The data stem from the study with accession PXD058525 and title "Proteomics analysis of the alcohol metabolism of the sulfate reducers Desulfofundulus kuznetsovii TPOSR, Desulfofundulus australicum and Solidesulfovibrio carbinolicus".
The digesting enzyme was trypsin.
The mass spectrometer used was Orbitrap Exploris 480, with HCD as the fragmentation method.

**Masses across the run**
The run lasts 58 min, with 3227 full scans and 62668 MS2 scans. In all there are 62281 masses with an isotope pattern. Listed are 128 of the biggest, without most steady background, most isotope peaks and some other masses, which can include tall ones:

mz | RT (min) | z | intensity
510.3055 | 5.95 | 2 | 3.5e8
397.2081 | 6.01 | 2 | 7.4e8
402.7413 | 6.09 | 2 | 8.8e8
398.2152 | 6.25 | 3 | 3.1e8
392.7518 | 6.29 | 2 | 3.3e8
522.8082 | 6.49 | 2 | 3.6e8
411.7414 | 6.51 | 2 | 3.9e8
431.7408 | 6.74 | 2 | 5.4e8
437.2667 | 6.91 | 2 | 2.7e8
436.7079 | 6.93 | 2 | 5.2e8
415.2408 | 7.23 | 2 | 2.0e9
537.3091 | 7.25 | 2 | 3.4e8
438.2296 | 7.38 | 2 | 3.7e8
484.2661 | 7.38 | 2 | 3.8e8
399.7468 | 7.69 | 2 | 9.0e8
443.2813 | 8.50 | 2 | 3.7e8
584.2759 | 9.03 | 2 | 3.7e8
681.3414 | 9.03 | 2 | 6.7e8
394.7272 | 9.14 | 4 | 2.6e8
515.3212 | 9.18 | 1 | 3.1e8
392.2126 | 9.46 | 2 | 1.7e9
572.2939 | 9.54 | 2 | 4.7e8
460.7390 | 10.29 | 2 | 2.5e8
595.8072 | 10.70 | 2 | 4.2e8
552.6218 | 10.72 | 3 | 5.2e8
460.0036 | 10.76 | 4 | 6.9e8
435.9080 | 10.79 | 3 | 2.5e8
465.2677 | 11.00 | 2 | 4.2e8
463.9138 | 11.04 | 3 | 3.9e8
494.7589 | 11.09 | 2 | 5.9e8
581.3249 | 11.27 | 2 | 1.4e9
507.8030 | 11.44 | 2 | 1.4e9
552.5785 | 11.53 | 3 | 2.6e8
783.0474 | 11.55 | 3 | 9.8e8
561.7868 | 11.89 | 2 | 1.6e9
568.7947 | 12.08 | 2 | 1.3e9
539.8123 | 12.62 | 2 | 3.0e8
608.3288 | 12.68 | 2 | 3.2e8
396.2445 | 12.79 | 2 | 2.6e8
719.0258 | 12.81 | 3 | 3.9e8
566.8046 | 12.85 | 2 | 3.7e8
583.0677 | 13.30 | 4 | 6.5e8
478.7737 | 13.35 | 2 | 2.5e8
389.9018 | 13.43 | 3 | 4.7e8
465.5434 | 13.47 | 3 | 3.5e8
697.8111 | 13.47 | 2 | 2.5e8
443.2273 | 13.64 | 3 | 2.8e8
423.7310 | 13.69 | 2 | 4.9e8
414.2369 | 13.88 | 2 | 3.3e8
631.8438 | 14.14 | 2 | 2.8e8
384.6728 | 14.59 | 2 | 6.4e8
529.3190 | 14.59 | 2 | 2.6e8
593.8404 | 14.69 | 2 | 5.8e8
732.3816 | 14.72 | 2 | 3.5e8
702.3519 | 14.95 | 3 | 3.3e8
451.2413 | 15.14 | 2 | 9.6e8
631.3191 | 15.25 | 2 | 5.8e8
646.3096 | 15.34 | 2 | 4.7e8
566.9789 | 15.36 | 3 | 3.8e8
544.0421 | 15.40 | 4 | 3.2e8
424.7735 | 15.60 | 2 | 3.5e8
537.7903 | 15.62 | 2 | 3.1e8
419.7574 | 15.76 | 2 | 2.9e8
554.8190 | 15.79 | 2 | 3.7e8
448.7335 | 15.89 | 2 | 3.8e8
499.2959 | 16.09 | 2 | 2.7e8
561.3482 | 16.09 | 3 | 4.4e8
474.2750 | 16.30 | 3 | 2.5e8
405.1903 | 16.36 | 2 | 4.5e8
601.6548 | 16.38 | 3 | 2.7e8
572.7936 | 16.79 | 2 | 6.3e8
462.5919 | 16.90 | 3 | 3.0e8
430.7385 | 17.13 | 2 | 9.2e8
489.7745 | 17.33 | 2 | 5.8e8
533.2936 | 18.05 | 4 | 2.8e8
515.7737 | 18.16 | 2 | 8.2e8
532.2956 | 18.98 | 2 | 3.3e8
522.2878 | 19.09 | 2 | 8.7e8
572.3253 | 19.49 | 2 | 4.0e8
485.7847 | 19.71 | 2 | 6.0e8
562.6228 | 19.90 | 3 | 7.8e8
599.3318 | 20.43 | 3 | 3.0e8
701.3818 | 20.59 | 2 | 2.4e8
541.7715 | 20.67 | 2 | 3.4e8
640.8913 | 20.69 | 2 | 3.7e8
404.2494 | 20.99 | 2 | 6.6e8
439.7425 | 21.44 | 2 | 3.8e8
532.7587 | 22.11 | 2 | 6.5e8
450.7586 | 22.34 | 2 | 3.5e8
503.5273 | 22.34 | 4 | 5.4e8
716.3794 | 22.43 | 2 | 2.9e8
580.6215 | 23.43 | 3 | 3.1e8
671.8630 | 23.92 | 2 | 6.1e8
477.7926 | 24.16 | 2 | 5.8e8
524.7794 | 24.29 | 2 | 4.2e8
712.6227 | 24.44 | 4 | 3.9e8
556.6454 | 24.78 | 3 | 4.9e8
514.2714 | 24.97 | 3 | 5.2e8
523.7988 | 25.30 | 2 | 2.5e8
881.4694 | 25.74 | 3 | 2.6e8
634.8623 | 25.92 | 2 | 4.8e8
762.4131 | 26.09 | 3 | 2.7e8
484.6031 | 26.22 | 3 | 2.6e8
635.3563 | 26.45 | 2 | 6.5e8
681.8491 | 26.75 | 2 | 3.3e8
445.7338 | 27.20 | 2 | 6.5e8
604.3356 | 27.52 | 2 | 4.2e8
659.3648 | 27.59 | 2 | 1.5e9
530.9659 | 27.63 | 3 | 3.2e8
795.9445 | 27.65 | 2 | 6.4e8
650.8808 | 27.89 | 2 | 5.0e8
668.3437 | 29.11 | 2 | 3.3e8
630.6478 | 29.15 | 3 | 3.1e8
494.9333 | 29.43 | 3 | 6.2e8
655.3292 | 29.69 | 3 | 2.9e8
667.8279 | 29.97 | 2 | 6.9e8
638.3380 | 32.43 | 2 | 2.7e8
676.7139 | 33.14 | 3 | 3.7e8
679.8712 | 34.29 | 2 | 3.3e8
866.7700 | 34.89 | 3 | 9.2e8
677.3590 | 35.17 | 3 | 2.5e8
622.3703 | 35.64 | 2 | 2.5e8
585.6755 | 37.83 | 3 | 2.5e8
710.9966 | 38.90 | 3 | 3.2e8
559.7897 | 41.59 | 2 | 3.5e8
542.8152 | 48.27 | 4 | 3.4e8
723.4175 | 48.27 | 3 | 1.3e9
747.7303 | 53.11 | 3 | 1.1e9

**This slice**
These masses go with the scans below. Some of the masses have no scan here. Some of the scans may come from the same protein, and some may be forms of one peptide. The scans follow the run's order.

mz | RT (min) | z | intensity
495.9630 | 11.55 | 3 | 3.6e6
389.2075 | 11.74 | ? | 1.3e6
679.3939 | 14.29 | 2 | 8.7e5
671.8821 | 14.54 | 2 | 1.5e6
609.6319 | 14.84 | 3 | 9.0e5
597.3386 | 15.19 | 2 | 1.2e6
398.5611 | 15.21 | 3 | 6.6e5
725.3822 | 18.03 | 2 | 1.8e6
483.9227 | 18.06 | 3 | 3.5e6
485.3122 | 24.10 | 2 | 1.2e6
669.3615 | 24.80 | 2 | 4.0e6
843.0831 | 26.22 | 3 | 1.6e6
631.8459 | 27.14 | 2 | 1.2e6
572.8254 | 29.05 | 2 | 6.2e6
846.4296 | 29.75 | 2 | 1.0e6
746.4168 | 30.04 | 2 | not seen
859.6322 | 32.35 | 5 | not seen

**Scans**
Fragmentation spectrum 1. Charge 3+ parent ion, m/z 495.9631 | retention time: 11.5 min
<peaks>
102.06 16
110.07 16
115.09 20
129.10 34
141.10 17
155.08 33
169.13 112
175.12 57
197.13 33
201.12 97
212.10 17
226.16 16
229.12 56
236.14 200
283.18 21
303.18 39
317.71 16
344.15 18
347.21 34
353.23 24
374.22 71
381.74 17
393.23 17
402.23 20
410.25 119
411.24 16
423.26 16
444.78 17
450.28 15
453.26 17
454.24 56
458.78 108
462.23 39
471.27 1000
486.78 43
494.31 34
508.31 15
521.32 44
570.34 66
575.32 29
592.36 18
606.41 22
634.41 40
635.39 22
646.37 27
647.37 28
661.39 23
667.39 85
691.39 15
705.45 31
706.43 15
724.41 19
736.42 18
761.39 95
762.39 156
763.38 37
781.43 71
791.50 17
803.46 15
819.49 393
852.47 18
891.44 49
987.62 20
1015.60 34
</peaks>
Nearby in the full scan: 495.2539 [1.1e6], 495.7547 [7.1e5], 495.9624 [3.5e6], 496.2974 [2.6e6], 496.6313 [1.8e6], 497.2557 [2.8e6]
Matched peaks: y1 +R (175.12) | y3 +GA (303.18) | y4 +A (374.22) | y5 +P (471.27) | y5^2 (236.14) | y6 +V (570.34) | y7 +P (667.39) | y8 +G (724.41) | y9 +G (781.43) | y10 +A (852.47) | b4 (450.28) | b5 +A (521.32) | b6 +L (634.41) | b6^2 (317.71) | b7 +A (705.45) | b7^2 (353.23) | b8^2 +G (381.74) | b9 +G (819.49) | b9^2 (410.25) | b10^2 +P (458.78) | b11 +V (1015.60) | b11^2 (508.31) | b13^2 +PA (592.36) | y5-NH3 (454.24) | a6 (606.41) | a9 (791.50) | internal GP (155.08) | internal PV-CO (169.13) | internal PV (197.13) | internal GGP (212.10) | internal LHAA (393.23) | immonium H (110.07)
Candidates, best first:
1. KLHAALAGGPVPAGAR (99%)
Source protein: histidine kinase (C3Y92_13115, A0A4P6HNA7, Solidesulfovibrio carbinolicus)

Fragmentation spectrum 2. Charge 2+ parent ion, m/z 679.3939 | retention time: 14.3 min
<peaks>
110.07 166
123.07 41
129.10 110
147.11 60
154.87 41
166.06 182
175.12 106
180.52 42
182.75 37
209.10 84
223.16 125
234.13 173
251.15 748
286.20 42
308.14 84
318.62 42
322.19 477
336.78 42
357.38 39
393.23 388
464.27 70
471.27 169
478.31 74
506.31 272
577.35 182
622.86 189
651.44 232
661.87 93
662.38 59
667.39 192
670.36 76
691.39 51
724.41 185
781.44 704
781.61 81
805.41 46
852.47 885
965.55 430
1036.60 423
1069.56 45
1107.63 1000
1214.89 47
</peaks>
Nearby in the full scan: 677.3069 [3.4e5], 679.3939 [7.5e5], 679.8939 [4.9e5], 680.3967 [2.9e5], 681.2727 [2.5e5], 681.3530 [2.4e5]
Compared with scan 1, this peptide measures about 128.09 Da lighter. Shared peaks include that scan's y1, y5, y7, y8, y9 and y10. Shifted by that mass: that scan's b4 to 322.19 (b3 here), b5 to 393.23 (b4 here), b6 to 506.31 (b5 here), b7 to 577.35 (b6 here), b9 to 691.39 (b8 here).
Matched peaks: y1 +R (175.12) | y5 (471.27) | y7 +PV (667.39) | y8 +G (724.41) | y9 +G (781.44) | y10 +A (852.47) | y11 +L (965.55) | y12 +A (1036.60) | y13 +A (1107.63) | y14^2 +H (622.86) | b2 +LH (251.15) | b3 +A (322.19) | b4 +A (393.23) | b5 +L (506.31) | b6 +A (577.35) | b8 +GG (691.39) | a2 (223.16) | a5 (478.31) | internal HA (209.10) | immonium H (110.07)
Candidates, best first:
1. LHAALAGGPVPAGAR (99%)
Source protein: histidine kinase (C3Y92_13115, A0A4P6HNA7, Solidesulfovibrio carbinolicus)

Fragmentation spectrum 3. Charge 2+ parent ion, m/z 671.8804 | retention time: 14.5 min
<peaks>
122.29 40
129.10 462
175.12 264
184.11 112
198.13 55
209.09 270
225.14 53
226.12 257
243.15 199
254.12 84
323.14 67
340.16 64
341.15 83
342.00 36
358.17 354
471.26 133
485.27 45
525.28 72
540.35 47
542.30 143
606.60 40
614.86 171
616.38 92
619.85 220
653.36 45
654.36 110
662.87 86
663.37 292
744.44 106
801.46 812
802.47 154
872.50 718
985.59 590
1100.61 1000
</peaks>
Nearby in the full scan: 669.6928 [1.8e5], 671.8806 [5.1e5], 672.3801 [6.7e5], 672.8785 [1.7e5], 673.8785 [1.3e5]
Matched peaks: y1 +R (175.12) | y5 (616.38) | y6 +Q (744.44) | y7 +G (801.46) | y8 +A (872.50) | y9 +L (985.59) | y10 +D (1100.61) | y11^2 +K (614.86) | b2 +NK (243.15) | b3 +D (358.17) | b4 +L (471.26) | b5 +A (542.30) | b2-H2O (225.14) | b2-NH3 (226.12) | b3-H2O (340.16) | b3-NH3 (341.15) | b5-NH3 (525.28) | parent-H2O^2 (662.87) | parent-NH3^2 (663.37)
Candidates, best first:
1. NKDLAGQNTLLR (99%)
Source protein: histidine kinase (C3Y92_13115, A0A4P6HNA7, Solidesulfovibrio carbinolicus)

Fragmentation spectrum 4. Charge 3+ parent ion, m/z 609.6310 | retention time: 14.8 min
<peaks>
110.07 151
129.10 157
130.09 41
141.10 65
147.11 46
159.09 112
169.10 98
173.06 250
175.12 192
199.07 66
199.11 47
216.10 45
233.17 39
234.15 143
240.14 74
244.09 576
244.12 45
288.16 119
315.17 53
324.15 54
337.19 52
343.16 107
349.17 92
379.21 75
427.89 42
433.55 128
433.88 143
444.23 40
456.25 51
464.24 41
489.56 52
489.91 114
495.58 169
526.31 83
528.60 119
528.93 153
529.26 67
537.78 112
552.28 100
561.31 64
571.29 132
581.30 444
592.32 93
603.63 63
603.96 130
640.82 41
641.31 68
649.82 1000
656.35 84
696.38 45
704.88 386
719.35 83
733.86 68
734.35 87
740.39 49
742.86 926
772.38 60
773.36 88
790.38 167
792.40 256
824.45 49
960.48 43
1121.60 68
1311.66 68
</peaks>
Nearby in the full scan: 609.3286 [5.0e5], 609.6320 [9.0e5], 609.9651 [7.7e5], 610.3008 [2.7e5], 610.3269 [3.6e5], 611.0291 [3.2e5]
Matched peaks: y1 +R (175.12) | y4 +TLH (526.31) | y8^2 (456.25) | y9^2 +Y (537.78) | y10^2 +S (581.30) | y11^2 +H (649.82) | y12^2 +W (742.86) | y13^2 +V (792.40) | y13^3 (528.60) | y14^3 +A (552.28) | y15^3 +G (571.29) | b2 +DG (173.06) | b3 +A (244.09) | b4 +V (343.16) | y11-H2O^2 (640.82) | y11-NH3^2 (641.31) | y12-H2O^2 (733.86) | y12-NH3^2 (734.35) | a3 (216.10) | a4 (315.17) | parent-H2O^3 (603.63) | parent-NH3^3 (603.96) | internal WH (324.15) | immonium H (110.07) | immonium W (159.09) | y13^3 iso1 (528.93)
Candidates, best first:
1. DGAVWHSYGGRDTLHR (99%)
Source protein: Lipoprotein (C3Y92_00940, A0A4P6HXA6, Solidesulfovibrio carbinolicus)
Probably co-isolated: QLHPENAPAAPPAAAKDAAKEAPTA/4 at m/z 610.07, with y3 (288.16) | b3 (379.21) | b6 (719.35) | b7 (790.38)

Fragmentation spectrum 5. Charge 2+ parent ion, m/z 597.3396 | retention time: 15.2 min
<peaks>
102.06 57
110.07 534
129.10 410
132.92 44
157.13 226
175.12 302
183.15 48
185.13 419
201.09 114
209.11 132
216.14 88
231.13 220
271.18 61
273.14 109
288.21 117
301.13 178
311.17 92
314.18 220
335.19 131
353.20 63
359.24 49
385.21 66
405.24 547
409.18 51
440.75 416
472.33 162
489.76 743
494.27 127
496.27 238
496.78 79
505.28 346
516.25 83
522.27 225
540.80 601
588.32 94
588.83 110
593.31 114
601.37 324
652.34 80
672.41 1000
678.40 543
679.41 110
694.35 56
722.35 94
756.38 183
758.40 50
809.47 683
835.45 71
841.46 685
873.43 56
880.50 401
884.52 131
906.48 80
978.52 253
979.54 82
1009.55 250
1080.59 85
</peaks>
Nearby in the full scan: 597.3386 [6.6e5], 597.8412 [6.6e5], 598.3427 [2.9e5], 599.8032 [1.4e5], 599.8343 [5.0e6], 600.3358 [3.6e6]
Matched peaks: y1 +R (175.12) | y2 +I (288.21) | y3 +A (359.24) | y4 +L (472.33) | y5 +E (601.37) | y6 +A (672.41) | y7 +H (809.47) | y7^2 (405.24) | y8 +A (880.50) | y8^2 (440.75) | y9 +E (1009.55) | y9^2 (505.28) | y10 +A (1080.59) | y10^2 (540.80) | b2 +LA (185.13) | b3 +E (314.18) | b4 +A (385.21) | b5 +H (522.27) | b6 +A (593.31) | b7 +E (722.35) | b8 +L (835.45) | b9 +A (906.48) | y2-NH3 (271.18) | y9-H2O^2 (496.27) | a2 (157.13) | a5 (494.27) | parent-NH3^2 (588.83) | internal AE (201.09) | internal AH (209.11) | internal AEAH (409.18) | immonium E (102.06) | immonium H (110.07)
Candidates, best first:
1. LAEAHAELAIR (99%)
Source protein: histidine kinase (C3Y92_13115, A0A4P6HNA7, Solidesulfovibrio carbinolicus)

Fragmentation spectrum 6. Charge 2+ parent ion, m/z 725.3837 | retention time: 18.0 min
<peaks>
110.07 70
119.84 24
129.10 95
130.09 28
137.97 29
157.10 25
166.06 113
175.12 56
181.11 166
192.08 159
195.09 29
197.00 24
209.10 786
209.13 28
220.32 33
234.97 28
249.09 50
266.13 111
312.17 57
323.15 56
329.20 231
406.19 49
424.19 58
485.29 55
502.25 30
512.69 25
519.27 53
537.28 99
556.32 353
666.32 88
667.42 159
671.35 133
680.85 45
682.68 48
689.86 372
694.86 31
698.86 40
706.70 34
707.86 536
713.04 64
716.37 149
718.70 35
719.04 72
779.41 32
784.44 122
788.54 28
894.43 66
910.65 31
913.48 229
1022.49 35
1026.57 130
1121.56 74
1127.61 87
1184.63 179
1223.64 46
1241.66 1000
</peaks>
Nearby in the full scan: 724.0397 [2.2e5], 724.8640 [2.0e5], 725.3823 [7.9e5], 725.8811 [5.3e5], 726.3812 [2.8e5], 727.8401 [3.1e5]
Matched peaks: y1 +R (175.12) | y3 +PG (329.20) | y5 +GV (485.29) | y6 +A (556.32) | y7 +D (671.35) | y8 +L (784.44) | y9 +E (913.48) | y10 +I (1026.57) | y11 +T (1127.61) | y12 +G (1184.63) | y13 +G (1241.66) | y14^2 +H (689.86) | b2 +AH (209.10) | b3 +G (266.13) | b4 +G (323.15) | b5 +T (424.19) | b6 +I (537.28) | b7 +E (666.32) | b8 +L (779.41) | b9 +D (894.43) | b11 +AG (1022.49) | b12 +V (1121.56) | y3-NH3 (312.17) | y13-H2O (1223.64) | y14-H2O^2 (680.85) | b5-H2O (406.19) | b6-H2O (519.27) | a2 (181.11) | parent-H2O^2 (716.37) | internal GV-CO (129.10) | internal GV (157.10) | internal HG (195.09) | immonium H (110.07)
Candidates, best first:
1. AHGGTIELDAGVPGR (99%)
Source protein: histidine kinase (C3Y92_13115, A0A4P6HNA7, Solidesulfovibrio carbinolicus)

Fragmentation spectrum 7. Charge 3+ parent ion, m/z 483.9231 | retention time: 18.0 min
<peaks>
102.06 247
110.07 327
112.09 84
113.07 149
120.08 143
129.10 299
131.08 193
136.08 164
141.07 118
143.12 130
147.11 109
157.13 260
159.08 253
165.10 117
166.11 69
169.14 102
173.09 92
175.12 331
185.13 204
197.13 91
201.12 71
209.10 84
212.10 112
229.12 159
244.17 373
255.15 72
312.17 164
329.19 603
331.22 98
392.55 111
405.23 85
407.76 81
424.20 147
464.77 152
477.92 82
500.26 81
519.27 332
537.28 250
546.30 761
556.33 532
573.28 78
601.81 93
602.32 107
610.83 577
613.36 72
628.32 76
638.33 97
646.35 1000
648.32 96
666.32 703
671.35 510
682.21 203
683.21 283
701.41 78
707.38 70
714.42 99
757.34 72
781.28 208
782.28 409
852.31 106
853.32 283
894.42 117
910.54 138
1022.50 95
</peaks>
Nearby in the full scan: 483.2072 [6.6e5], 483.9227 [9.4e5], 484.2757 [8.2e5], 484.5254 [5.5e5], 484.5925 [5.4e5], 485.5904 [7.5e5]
The same neutral mass as scan 6, in a different charge state and at about the same time. The peaks in common include scan 6's b5, b6, b7, b11, y1, y3, y6 and y7.
Matched peaks: y1 +R (175.12) | y3 +PG (329.19) | y3^2 (165.10) | y6 +AGV (556.33) | y7 +D (671.35) | b2 +AH (209.10) | b5 +GGT (424.20) | b6 +I (537.28) | b7 +E (666.32) | b11 (1022.50) | b14^2 +VPG (638.33) | y3-NH3 (312.17) | b6-H2O (519.27) | b7-H2O (648.32) | parent-H2O^3 (477.92) | immonium E (102.06) | immonium H (110.07) | immonium R-NH3 (112.09)
Candidates, best first:
1. AHGGTIELDAGVPGR (99%)
Source protein: histidine kinase (C3Y92_13115, A0A4P6HNA7, Solidesulfovibrio carbinolicus)

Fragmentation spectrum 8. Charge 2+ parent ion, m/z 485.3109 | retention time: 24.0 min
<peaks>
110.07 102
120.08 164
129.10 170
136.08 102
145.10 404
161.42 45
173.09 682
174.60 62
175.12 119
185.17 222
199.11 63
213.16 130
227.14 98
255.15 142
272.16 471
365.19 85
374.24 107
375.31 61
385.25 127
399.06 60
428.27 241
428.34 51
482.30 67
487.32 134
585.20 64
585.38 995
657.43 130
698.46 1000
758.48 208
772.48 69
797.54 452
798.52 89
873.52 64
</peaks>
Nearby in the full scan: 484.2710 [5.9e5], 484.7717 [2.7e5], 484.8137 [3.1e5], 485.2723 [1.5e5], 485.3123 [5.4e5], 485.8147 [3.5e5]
Matched peaks: y1 +R (175.12) | y3 +LP (385.25) | y5 +VT (585.38) | y6 +I (698.46) | y7 +V (797.54) | b2 +TA (173.09) | b3 +V (272.16) | y2-NH3 (255.15) | a2 (145.10) | internal VI-CO (185.17) | internal VI (213.16)
Candidates, best first:
1. TAVIVTLPR (99%)
Source protein: histidine kinase (C3Y92_13115, A0A4P6HNA7, Solidesulfovibrio carbinolicus)

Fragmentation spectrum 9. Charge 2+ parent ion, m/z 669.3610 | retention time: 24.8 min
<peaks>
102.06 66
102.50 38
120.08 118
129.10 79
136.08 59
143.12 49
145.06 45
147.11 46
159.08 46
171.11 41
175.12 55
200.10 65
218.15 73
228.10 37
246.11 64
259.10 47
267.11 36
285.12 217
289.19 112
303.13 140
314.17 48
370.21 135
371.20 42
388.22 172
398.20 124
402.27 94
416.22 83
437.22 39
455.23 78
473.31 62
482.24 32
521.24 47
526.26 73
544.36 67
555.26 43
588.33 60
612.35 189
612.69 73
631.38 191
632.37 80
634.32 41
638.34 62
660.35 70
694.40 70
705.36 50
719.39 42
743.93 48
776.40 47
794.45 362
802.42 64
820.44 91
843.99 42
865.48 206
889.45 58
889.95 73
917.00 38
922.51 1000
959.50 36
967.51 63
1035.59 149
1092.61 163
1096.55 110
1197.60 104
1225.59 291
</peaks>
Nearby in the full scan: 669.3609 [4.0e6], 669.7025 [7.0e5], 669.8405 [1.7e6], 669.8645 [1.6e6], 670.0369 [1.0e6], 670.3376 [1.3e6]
Matched peaks: y1 +K (147.11) | y2 +A (218.15) | y3 +A (289.19) | y4 +L (402.27) | y5 +A (473.31) | y6 +A (544.36) | y7 +S (631.38) | y8 +Y (794.45) | y9 +A (865.48) | y10 +G (922.51) | y11 +L (1035.59) | y12 +G (1092.61) | b2 +SG (145.06) | b3 +T (246.11) | b4 +G (303.13) | b5 +L (416.22) | y1-H2O (129.10) | y13-H2O^2 (588.33) | b3-H2O (228.10) | b4-H2O (285.12) | b5-H2O (398.20) | b6-H2O (455.23) | b7-H2O (526.26) | a5 (388.22) | parent-H2O^2 (660.35) | internal GL-CO (143.12) | internal GT (159.08) | internal GL (171.11) | immonium Y (136.08)
Candidates, best first:
1. SGTGLGAYSAALAAK (99%)
Source protein: histidine kinase (C3Y92_13115, A0A4P6HNA7, Solidesulfovibrio carbinolicus)

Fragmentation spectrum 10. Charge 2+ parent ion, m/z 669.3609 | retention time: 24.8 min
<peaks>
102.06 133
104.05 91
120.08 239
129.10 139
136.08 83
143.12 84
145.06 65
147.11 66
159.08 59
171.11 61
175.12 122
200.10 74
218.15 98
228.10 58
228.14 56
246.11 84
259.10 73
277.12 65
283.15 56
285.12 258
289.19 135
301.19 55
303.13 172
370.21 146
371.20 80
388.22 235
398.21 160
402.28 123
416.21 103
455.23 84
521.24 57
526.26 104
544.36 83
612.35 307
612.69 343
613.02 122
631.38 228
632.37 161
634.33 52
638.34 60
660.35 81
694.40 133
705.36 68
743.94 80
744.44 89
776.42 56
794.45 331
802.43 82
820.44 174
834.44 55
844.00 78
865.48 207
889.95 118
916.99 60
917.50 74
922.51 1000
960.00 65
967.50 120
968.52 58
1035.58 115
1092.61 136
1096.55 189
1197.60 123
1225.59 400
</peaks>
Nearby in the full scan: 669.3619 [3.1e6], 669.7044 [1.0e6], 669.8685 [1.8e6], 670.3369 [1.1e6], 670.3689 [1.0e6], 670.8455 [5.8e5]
Same precursor as scan 9 and at about the same time. Shared peaks include scan 9's y4, y6, y7, y8, y9, y10, y11 and y12.
Matched peaks: y1 +K (147.11) | y2 +A (218.15) | y3 +A (289.19) | y4 +L (402.28) | y6 +AA (544.36) | y7 +S (631.38) | y8 +Y (794.45) | y9 +A (865.48) | y10 +G (922.51) | y11 +L (1035.58) | y12 +G (1092.61) | b2 +SG (145.06) | b3 +T (246.11) | b4 +G (303.13) | b5 +L (416.21) | y1-H2O (129.10) | b3-H2O (228.10) | b4-H2O (285.12) | b5-H2O (398.21) | b6-H2O (455.23) | b7-H2O (526.26) | a5 (388.22) | parent-H2O^2 (660.35) | internal GL-CO (143.12) | internal GT (159.08) | internal GL (171.11) | internal GLG (228.14) | immonium Y (136.08)
Candidates, best first:
1. SGTGLGAYSAALAAK (99%)
Source protein: histidine kinase (C3Y92_13115, A0A4P6HNA7, Solidesulfovibrio carbinolicus)

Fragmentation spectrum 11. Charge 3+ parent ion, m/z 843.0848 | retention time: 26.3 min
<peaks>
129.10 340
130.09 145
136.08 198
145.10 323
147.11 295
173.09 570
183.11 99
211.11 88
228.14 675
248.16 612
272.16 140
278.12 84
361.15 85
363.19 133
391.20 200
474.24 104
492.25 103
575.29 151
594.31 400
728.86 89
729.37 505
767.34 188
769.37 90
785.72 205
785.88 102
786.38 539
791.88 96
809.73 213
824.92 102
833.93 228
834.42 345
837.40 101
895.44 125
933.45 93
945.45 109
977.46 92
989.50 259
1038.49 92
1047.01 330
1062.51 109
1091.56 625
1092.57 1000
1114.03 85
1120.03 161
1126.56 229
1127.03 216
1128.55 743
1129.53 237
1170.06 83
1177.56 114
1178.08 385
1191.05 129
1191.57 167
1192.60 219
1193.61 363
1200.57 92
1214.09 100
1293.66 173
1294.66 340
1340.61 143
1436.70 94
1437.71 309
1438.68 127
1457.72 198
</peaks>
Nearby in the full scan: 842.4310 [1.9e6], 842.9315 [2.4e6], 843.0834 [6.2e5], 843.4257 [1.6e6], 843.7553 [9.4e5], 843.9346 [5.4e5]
Matched peaks: y1 +K (147.11) | y9^2 (594.31) | y15^2 (989.50) | y16^2 +D (1047.01) | y17^2 +Y (1128.55) | y18^2 +V (1178.08) | y18^3 (785.72) | b2 +TA (173.09) | b3 +V (272.16) | b11 (1340.61) | b17^2 (1062.51) | b18^2 +Q (1126.56) | b19^2 +E (1191.05) | y1-H2O (129.10) | y1-NH3 (130.09) | y12-NH3^2 (785.88) | y16-NH3^2 (1038.49) | y17-NH3^2 (1120.03) | a2 (145.10) | parent-NH3^3 (837.40) | immonium Y (136.08)
Candidates, best first:
1. TAVYDLYNERDERWAQIQEK (90%)
Source protein: histidine kinase (C3Y92_13115, A0A4P6HNA7, Solidesulfovibrio carbinolicus)
Probably co-isolated: INYTTPVKSWMDTK/2 at m/z 842.43, with b2 (228.14) | y2 (248.16) | y3 (363.19) | b3 (391.20) | b4 (492.25) | y6 (767.34) | y7 (895.44) | y9 (1091.56) | y10 (1192.60) | y11 (1293.66) | b12 (1436.70)

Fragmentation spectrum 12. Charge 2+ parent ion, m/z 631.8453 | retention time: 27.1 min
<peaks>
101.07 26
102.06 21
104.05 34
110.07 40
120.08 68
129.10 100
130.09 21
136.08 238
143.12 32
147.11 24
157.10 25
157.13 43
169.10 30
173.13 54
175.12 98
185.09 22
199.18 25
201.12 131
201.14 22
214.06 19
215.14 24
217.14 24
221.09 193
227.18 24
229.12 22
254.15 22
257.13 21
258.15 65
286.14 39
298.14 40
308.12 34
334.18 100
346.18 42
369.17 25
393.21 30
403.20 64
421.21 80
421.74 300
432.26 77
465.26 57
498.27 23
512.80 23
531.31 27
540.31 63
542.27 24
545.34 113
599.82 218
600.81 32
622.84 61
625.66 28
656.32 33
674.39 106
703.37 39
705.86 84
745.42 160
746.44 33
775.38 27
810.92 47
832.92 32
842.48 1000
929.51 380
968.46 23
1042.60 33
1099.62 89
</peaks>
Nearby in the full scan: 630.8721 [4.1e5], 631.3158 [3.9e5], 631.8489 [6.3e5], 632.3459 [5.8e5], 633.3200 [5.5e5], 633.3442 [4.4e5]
Matched peaks: y1 +R (175.12) | y4 +SAV (432.26) | y5 +L (545.34) | y6 +E (674.39) | y7 +A (745.42) | y8 +P (842.48) | y8^2 (421.74) | y9 +S (929.51) | y9^2 (465.26) | y10 +L (1042.60) | y11 +G (1099.62) | b2 +YG (221.09) | b3 +L (334.18) | b4 +S (421.21) | y10-H2O^2 (512.80) | b4-H2O (403.20) | a4 (393.21) | parent-H2O^2 (622.84) | internal SP-CO (157.10) | internal PA (169.10) | internal LS-CO (173.13) | internal SP (185.09) | internal LS (201.12) | internal GLS (258.15) | internal PAE (298.14) | immonium E (102.06) | immonium Y (136.08)
Candidates, best first:
1. YGLSPAELSAVR (99%)
Source protein: Laccase domain-containing protein (C3Y92_11190, A0A4V0YQW8, Solidesulfovibrio carbinolicus)

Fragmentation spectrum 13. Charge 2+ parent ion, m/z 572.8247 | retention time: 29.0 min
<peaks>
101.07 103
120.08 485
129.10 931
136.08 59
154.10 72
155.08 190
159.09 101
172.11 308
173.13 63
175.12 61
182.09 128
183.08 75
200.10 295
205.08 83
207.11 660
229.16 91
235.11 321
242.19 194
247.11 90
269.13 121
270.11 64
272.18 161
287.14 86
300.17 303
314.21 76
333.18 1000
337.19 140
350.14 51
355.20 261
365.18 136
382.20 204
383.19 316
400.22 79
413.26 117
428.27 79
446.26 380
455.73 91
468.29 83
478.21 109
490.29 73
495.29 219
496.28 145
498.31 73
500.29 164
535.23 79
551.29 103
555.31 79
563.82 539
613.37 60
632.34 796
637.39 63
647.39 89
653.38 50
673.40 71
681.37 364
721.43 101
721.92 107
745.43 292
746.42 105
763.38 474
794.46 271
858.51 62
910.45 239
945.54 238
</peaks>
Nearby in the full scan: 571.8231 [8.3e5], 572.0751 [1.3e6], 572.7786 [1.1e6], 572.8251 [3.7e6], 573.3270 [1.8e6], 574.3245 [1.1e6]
Matched peaks: y2 +GE (205.08) | y3 +K (333.18) | y4 +I (446.26) | y5 +W (632.34) | y6 +I (745.43) | y7 +L (858.51) | y8 +S (945.54) | b2 +QA (200.10) | b3 +S (287.14) | b4 +L (400.22) | b2-H2O (182.09) | b2-NH3 (183.08) | b3-H2O (269.13) | b3-NH3 (270.11) | b4-NH3 (383.19) | b5-H2O (495.29) | b5-NH3 (496.28) | b6-H2O (681.37) | b7-H2O (794.46) | b9-H2O^2 (490.29) | a1 (101.07) | a2 (172.11) | parent-H2O^2 (563.82) | internal IK (242.19) | internal IW-CO (272.18) | internal IW (300.17) | internal SLI (314.21) | internal LIW (413.26) | internal WIK (428.27) | internal SLIW (500.29) | immonium W (159.09)
Candidates, best first:
1. QASLIWIKGE (99%)
Source protein: Laccase domain-containing protein (C3Y92_11190, A0A4V0YQW8, Solidesulfovibrio carbinolicus)

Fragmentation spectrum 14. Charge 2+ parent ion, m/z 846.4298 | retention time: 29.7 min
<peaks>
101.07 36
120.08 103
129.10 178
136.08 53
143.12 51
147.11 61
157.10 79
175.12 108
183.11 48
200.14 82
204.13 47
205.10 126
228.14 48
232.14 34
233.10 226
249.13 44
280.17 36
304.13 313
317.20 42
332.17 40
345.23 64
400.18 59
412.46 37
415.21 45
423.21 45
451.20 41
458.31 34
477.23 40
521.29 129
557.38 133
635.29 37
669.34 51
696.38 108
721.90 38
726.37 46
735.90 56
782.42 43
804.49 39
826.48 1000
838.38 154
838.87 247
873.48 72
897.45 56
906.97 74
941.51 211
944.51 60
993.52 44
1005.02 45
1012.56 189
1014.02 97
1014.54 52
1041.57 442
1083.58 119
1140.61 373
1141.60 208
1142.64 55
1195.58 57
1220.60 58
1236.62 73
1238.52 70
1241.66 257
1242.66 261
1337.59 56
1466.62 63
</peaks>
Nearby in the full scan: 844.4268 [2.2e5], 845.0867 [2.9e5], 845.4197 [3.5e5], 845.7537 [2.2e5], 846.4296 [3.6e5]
Matched peaks: y1 +R (175.12) | y3 +AV (345.23) | y4 +I (458.31) | y5 +V (557.38) | y8 +PGD (826.48) | y9 +D (941.51) | y10 +A (1012.56) | y11 +A (1083.58) | y12 +G (1140.61) | y13 +T (1241.66) | b2 +TM (233.10) | b3 +A (304.13) | b4 +F (451.20) | a2 (205.10) | a4 (423.21) | internal FT (249.13) | immonium F (120.08) | y13 iso1 (1242.66)
Candidates, best first:
1. TMAFTGAADPGDVIAVR (99%)
Source protein: Laccase domain-containing protein (C3Y92_11190, A0A4V0YQW8, Solidesulfovibrio carbinolicus)
Probably co-isolated: SMLTVHIDGKTTTIPAGGTILDAAR/3 at m/z 847.13, with y3 (317.20) | b3 (332.17) | b6 (669.34) | y9 (873.48) | b8 (897.45) | y11 (1041.57)

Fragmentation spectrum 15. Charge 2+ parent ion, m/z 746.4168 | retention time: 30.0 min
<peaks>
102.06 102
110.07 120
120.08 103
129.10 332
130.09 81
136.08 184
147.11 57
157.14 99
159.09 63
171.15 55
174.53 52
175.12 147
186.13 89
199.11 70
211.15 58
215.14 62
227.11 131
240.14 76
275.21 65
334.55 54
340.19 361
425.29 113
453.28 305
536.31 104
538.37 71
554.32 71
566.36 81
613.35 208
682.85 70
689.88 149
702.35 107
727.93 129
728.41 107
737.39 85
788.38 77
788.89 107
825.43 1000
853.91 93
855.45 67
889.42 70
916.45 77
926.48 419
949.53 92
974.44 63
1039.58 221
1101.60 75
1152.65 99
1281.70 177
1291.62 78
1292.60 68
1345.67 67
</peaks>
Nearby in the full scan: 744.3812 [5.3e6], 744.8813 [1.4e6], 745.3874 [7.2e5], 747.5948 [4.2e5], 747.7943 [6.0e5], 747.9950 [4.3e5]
Matched peaks: y1 +R (175.12) | y6 (613.35) | y8 +PD (825.43) | y9 +T (926.48) | y10 +L (1039.58) | y11 +L (1152.65) | y12 +E (1281.70) | y13^2 +P (689.88) | b2 +IP (211.15) | b3 +E (340.19) | b4 +L (453.28) | b5 +L (566.36) | a5 (538.37) | internal TP (199.11) | internal LT (215.14) | internal PE (227.11) | immonium E (102.06)
Candidates, best first:
1. IPELLTPDGLPNGR (99%)
Source protein: histidine kinase (C3Y92_13115, A0A4P6HNA7, Solidesulfovibrio carbinolicus)

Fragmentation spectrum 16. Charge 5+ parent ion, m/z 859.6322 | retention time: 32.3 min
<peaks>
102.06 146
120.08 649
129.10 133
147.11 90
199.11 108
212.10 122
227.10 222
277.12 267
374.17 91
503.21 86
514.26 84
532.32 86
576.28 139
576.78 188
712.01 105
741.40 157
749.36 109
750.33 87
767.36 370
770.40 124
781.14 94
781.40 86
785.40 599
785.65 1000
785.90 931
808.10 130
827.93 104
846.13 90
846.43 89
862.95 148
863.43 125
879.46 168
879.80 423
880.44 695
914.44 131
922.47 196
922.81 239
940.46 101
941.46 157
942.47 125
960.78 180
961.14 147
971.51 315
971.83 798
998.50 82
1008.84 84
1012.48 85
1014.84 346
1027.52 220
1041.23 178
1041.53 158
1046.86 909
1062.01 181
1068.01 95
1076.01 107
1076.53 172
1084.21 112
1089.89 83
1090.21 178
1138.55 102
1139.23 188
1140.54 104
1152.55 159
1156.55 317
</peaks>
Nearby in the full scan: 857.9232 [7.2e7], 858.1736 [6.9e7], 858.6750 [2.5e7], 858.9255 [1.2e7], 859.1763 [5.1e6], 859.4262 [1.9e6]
Matched peaks: y1 +K (147.11) | y10^2 (532.32) | y14^2 (741.40) | y17^2 +AGD (862.95) | y25^3 (879.46) | y26^3 +E (922.47) | y29^3 +PEF (1046.86) | y30^3 +E (1089.89) | b7 (767.36) | b8 +I (880.44) | b9 +F (1027.52) | b9^2 (514.26) | b10 +E (1156.55) | y1-H2O (129.10) | b7-H2O (749.36) | b7-NH3 (750.33) | b8-NH3 (863.43) | b10-H2O (1138.55) | internal FEP (374.17) | immonium E (102.06) | immonium F (120.08) | y25^3 iso1 (879.80)
Candidates, best first:
1. QVHGVDMIFEPEFETLDRPSIEAGDGMTETRPGHALAIK (90%)
Source protein: Laccase domain-containing protein (C3Y92_11190, A0A4V0YQW8, Solidesulfovibrio carbinolicus)

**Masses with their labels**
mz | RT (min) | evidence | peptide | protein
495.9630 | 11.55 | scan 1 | KLHAALAGGPVPAGAR | histidine kinase (A0A4P6HNA7)
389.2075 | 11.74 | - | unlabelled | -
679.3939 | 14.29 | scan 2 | LHAALAGGPVPAGAR | histidine kinase (A0A4P6HNA7)
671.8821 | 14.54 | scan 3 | NKDLAGQNTLLR | histidine kinase (A0A4P6HNA7)
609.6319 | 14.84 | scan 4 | DGAVWHSYGGRDTLHR | Lipoprotein (A0A4P6HXA6)
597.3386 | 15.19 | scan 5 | LAEAHAELAIR | histidine kinase (A0A4P6HNA7)
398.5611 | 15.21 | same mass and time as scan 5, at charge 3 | LAEAHAELAIR | histidine kinase (A0A4P6HNA7)
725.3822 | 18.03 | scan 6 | AHGGTIELDAGVPGR | histidine kinase (A0A4P6HNA7)
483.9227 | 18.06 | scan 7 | AHGGTIELDAGVPGR | histidine kinase (A0A4P6HNA7)
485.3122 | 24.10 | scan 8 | TAVIVTLPR | histidine kinase (A0A4P6HNA7)
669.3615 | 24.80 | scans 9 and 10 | SGTGLGAYSAALAAK | histidine kinase (A0A4P6HNA7)
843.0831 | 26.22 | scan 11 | TAVYDLYNERDERWAQIQEK | histidine kinase (A0A4P6HNA7)
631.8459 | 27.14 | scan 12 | YGLSPAELSAVR | Laccase domain-containing protein (A0A4V0YQW8)
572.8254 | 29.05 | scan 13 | QASLIWIKGE | Laccase domain-containing protein (A0A4V0YQW8)
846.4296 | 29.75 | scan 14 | TMAFTGAADPGDVIAVR | Laccase domain-containing protein (A0A4V0YQW8)
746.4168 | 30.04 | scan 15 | IPELLTPDGLPNGR | histidine kinase (A0A4P6HNA7)
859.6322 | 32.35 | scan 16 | QVHGVDMIFEPEFETLDRPSIEAGDGMTETRPGHALAIK | Laccase domain-containing protein (A0A4V0YQW8)

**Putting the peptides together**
- Scans 1, 2, 3, 5, 6, 7, 8, 9, 10, 11 and 15: 9 peptides of histidine kinase (C3Y92_13115, A0A4P6HNA7, Solidesulfovibrio carbinolicus). These scans cover residues 68-101, 129-151, 254-269 and 340-378 of its 383 residues.
- Scans 12, 13, 14 and 16: 4 peptides of Laccase domain-containing protein (C3Y92_11190, A0A4V0YQW8, Solidesulfovibrio carbinolicus). These scans cover residues 24-40, 57-95, 138-149 and 227-236 of its 236 residues.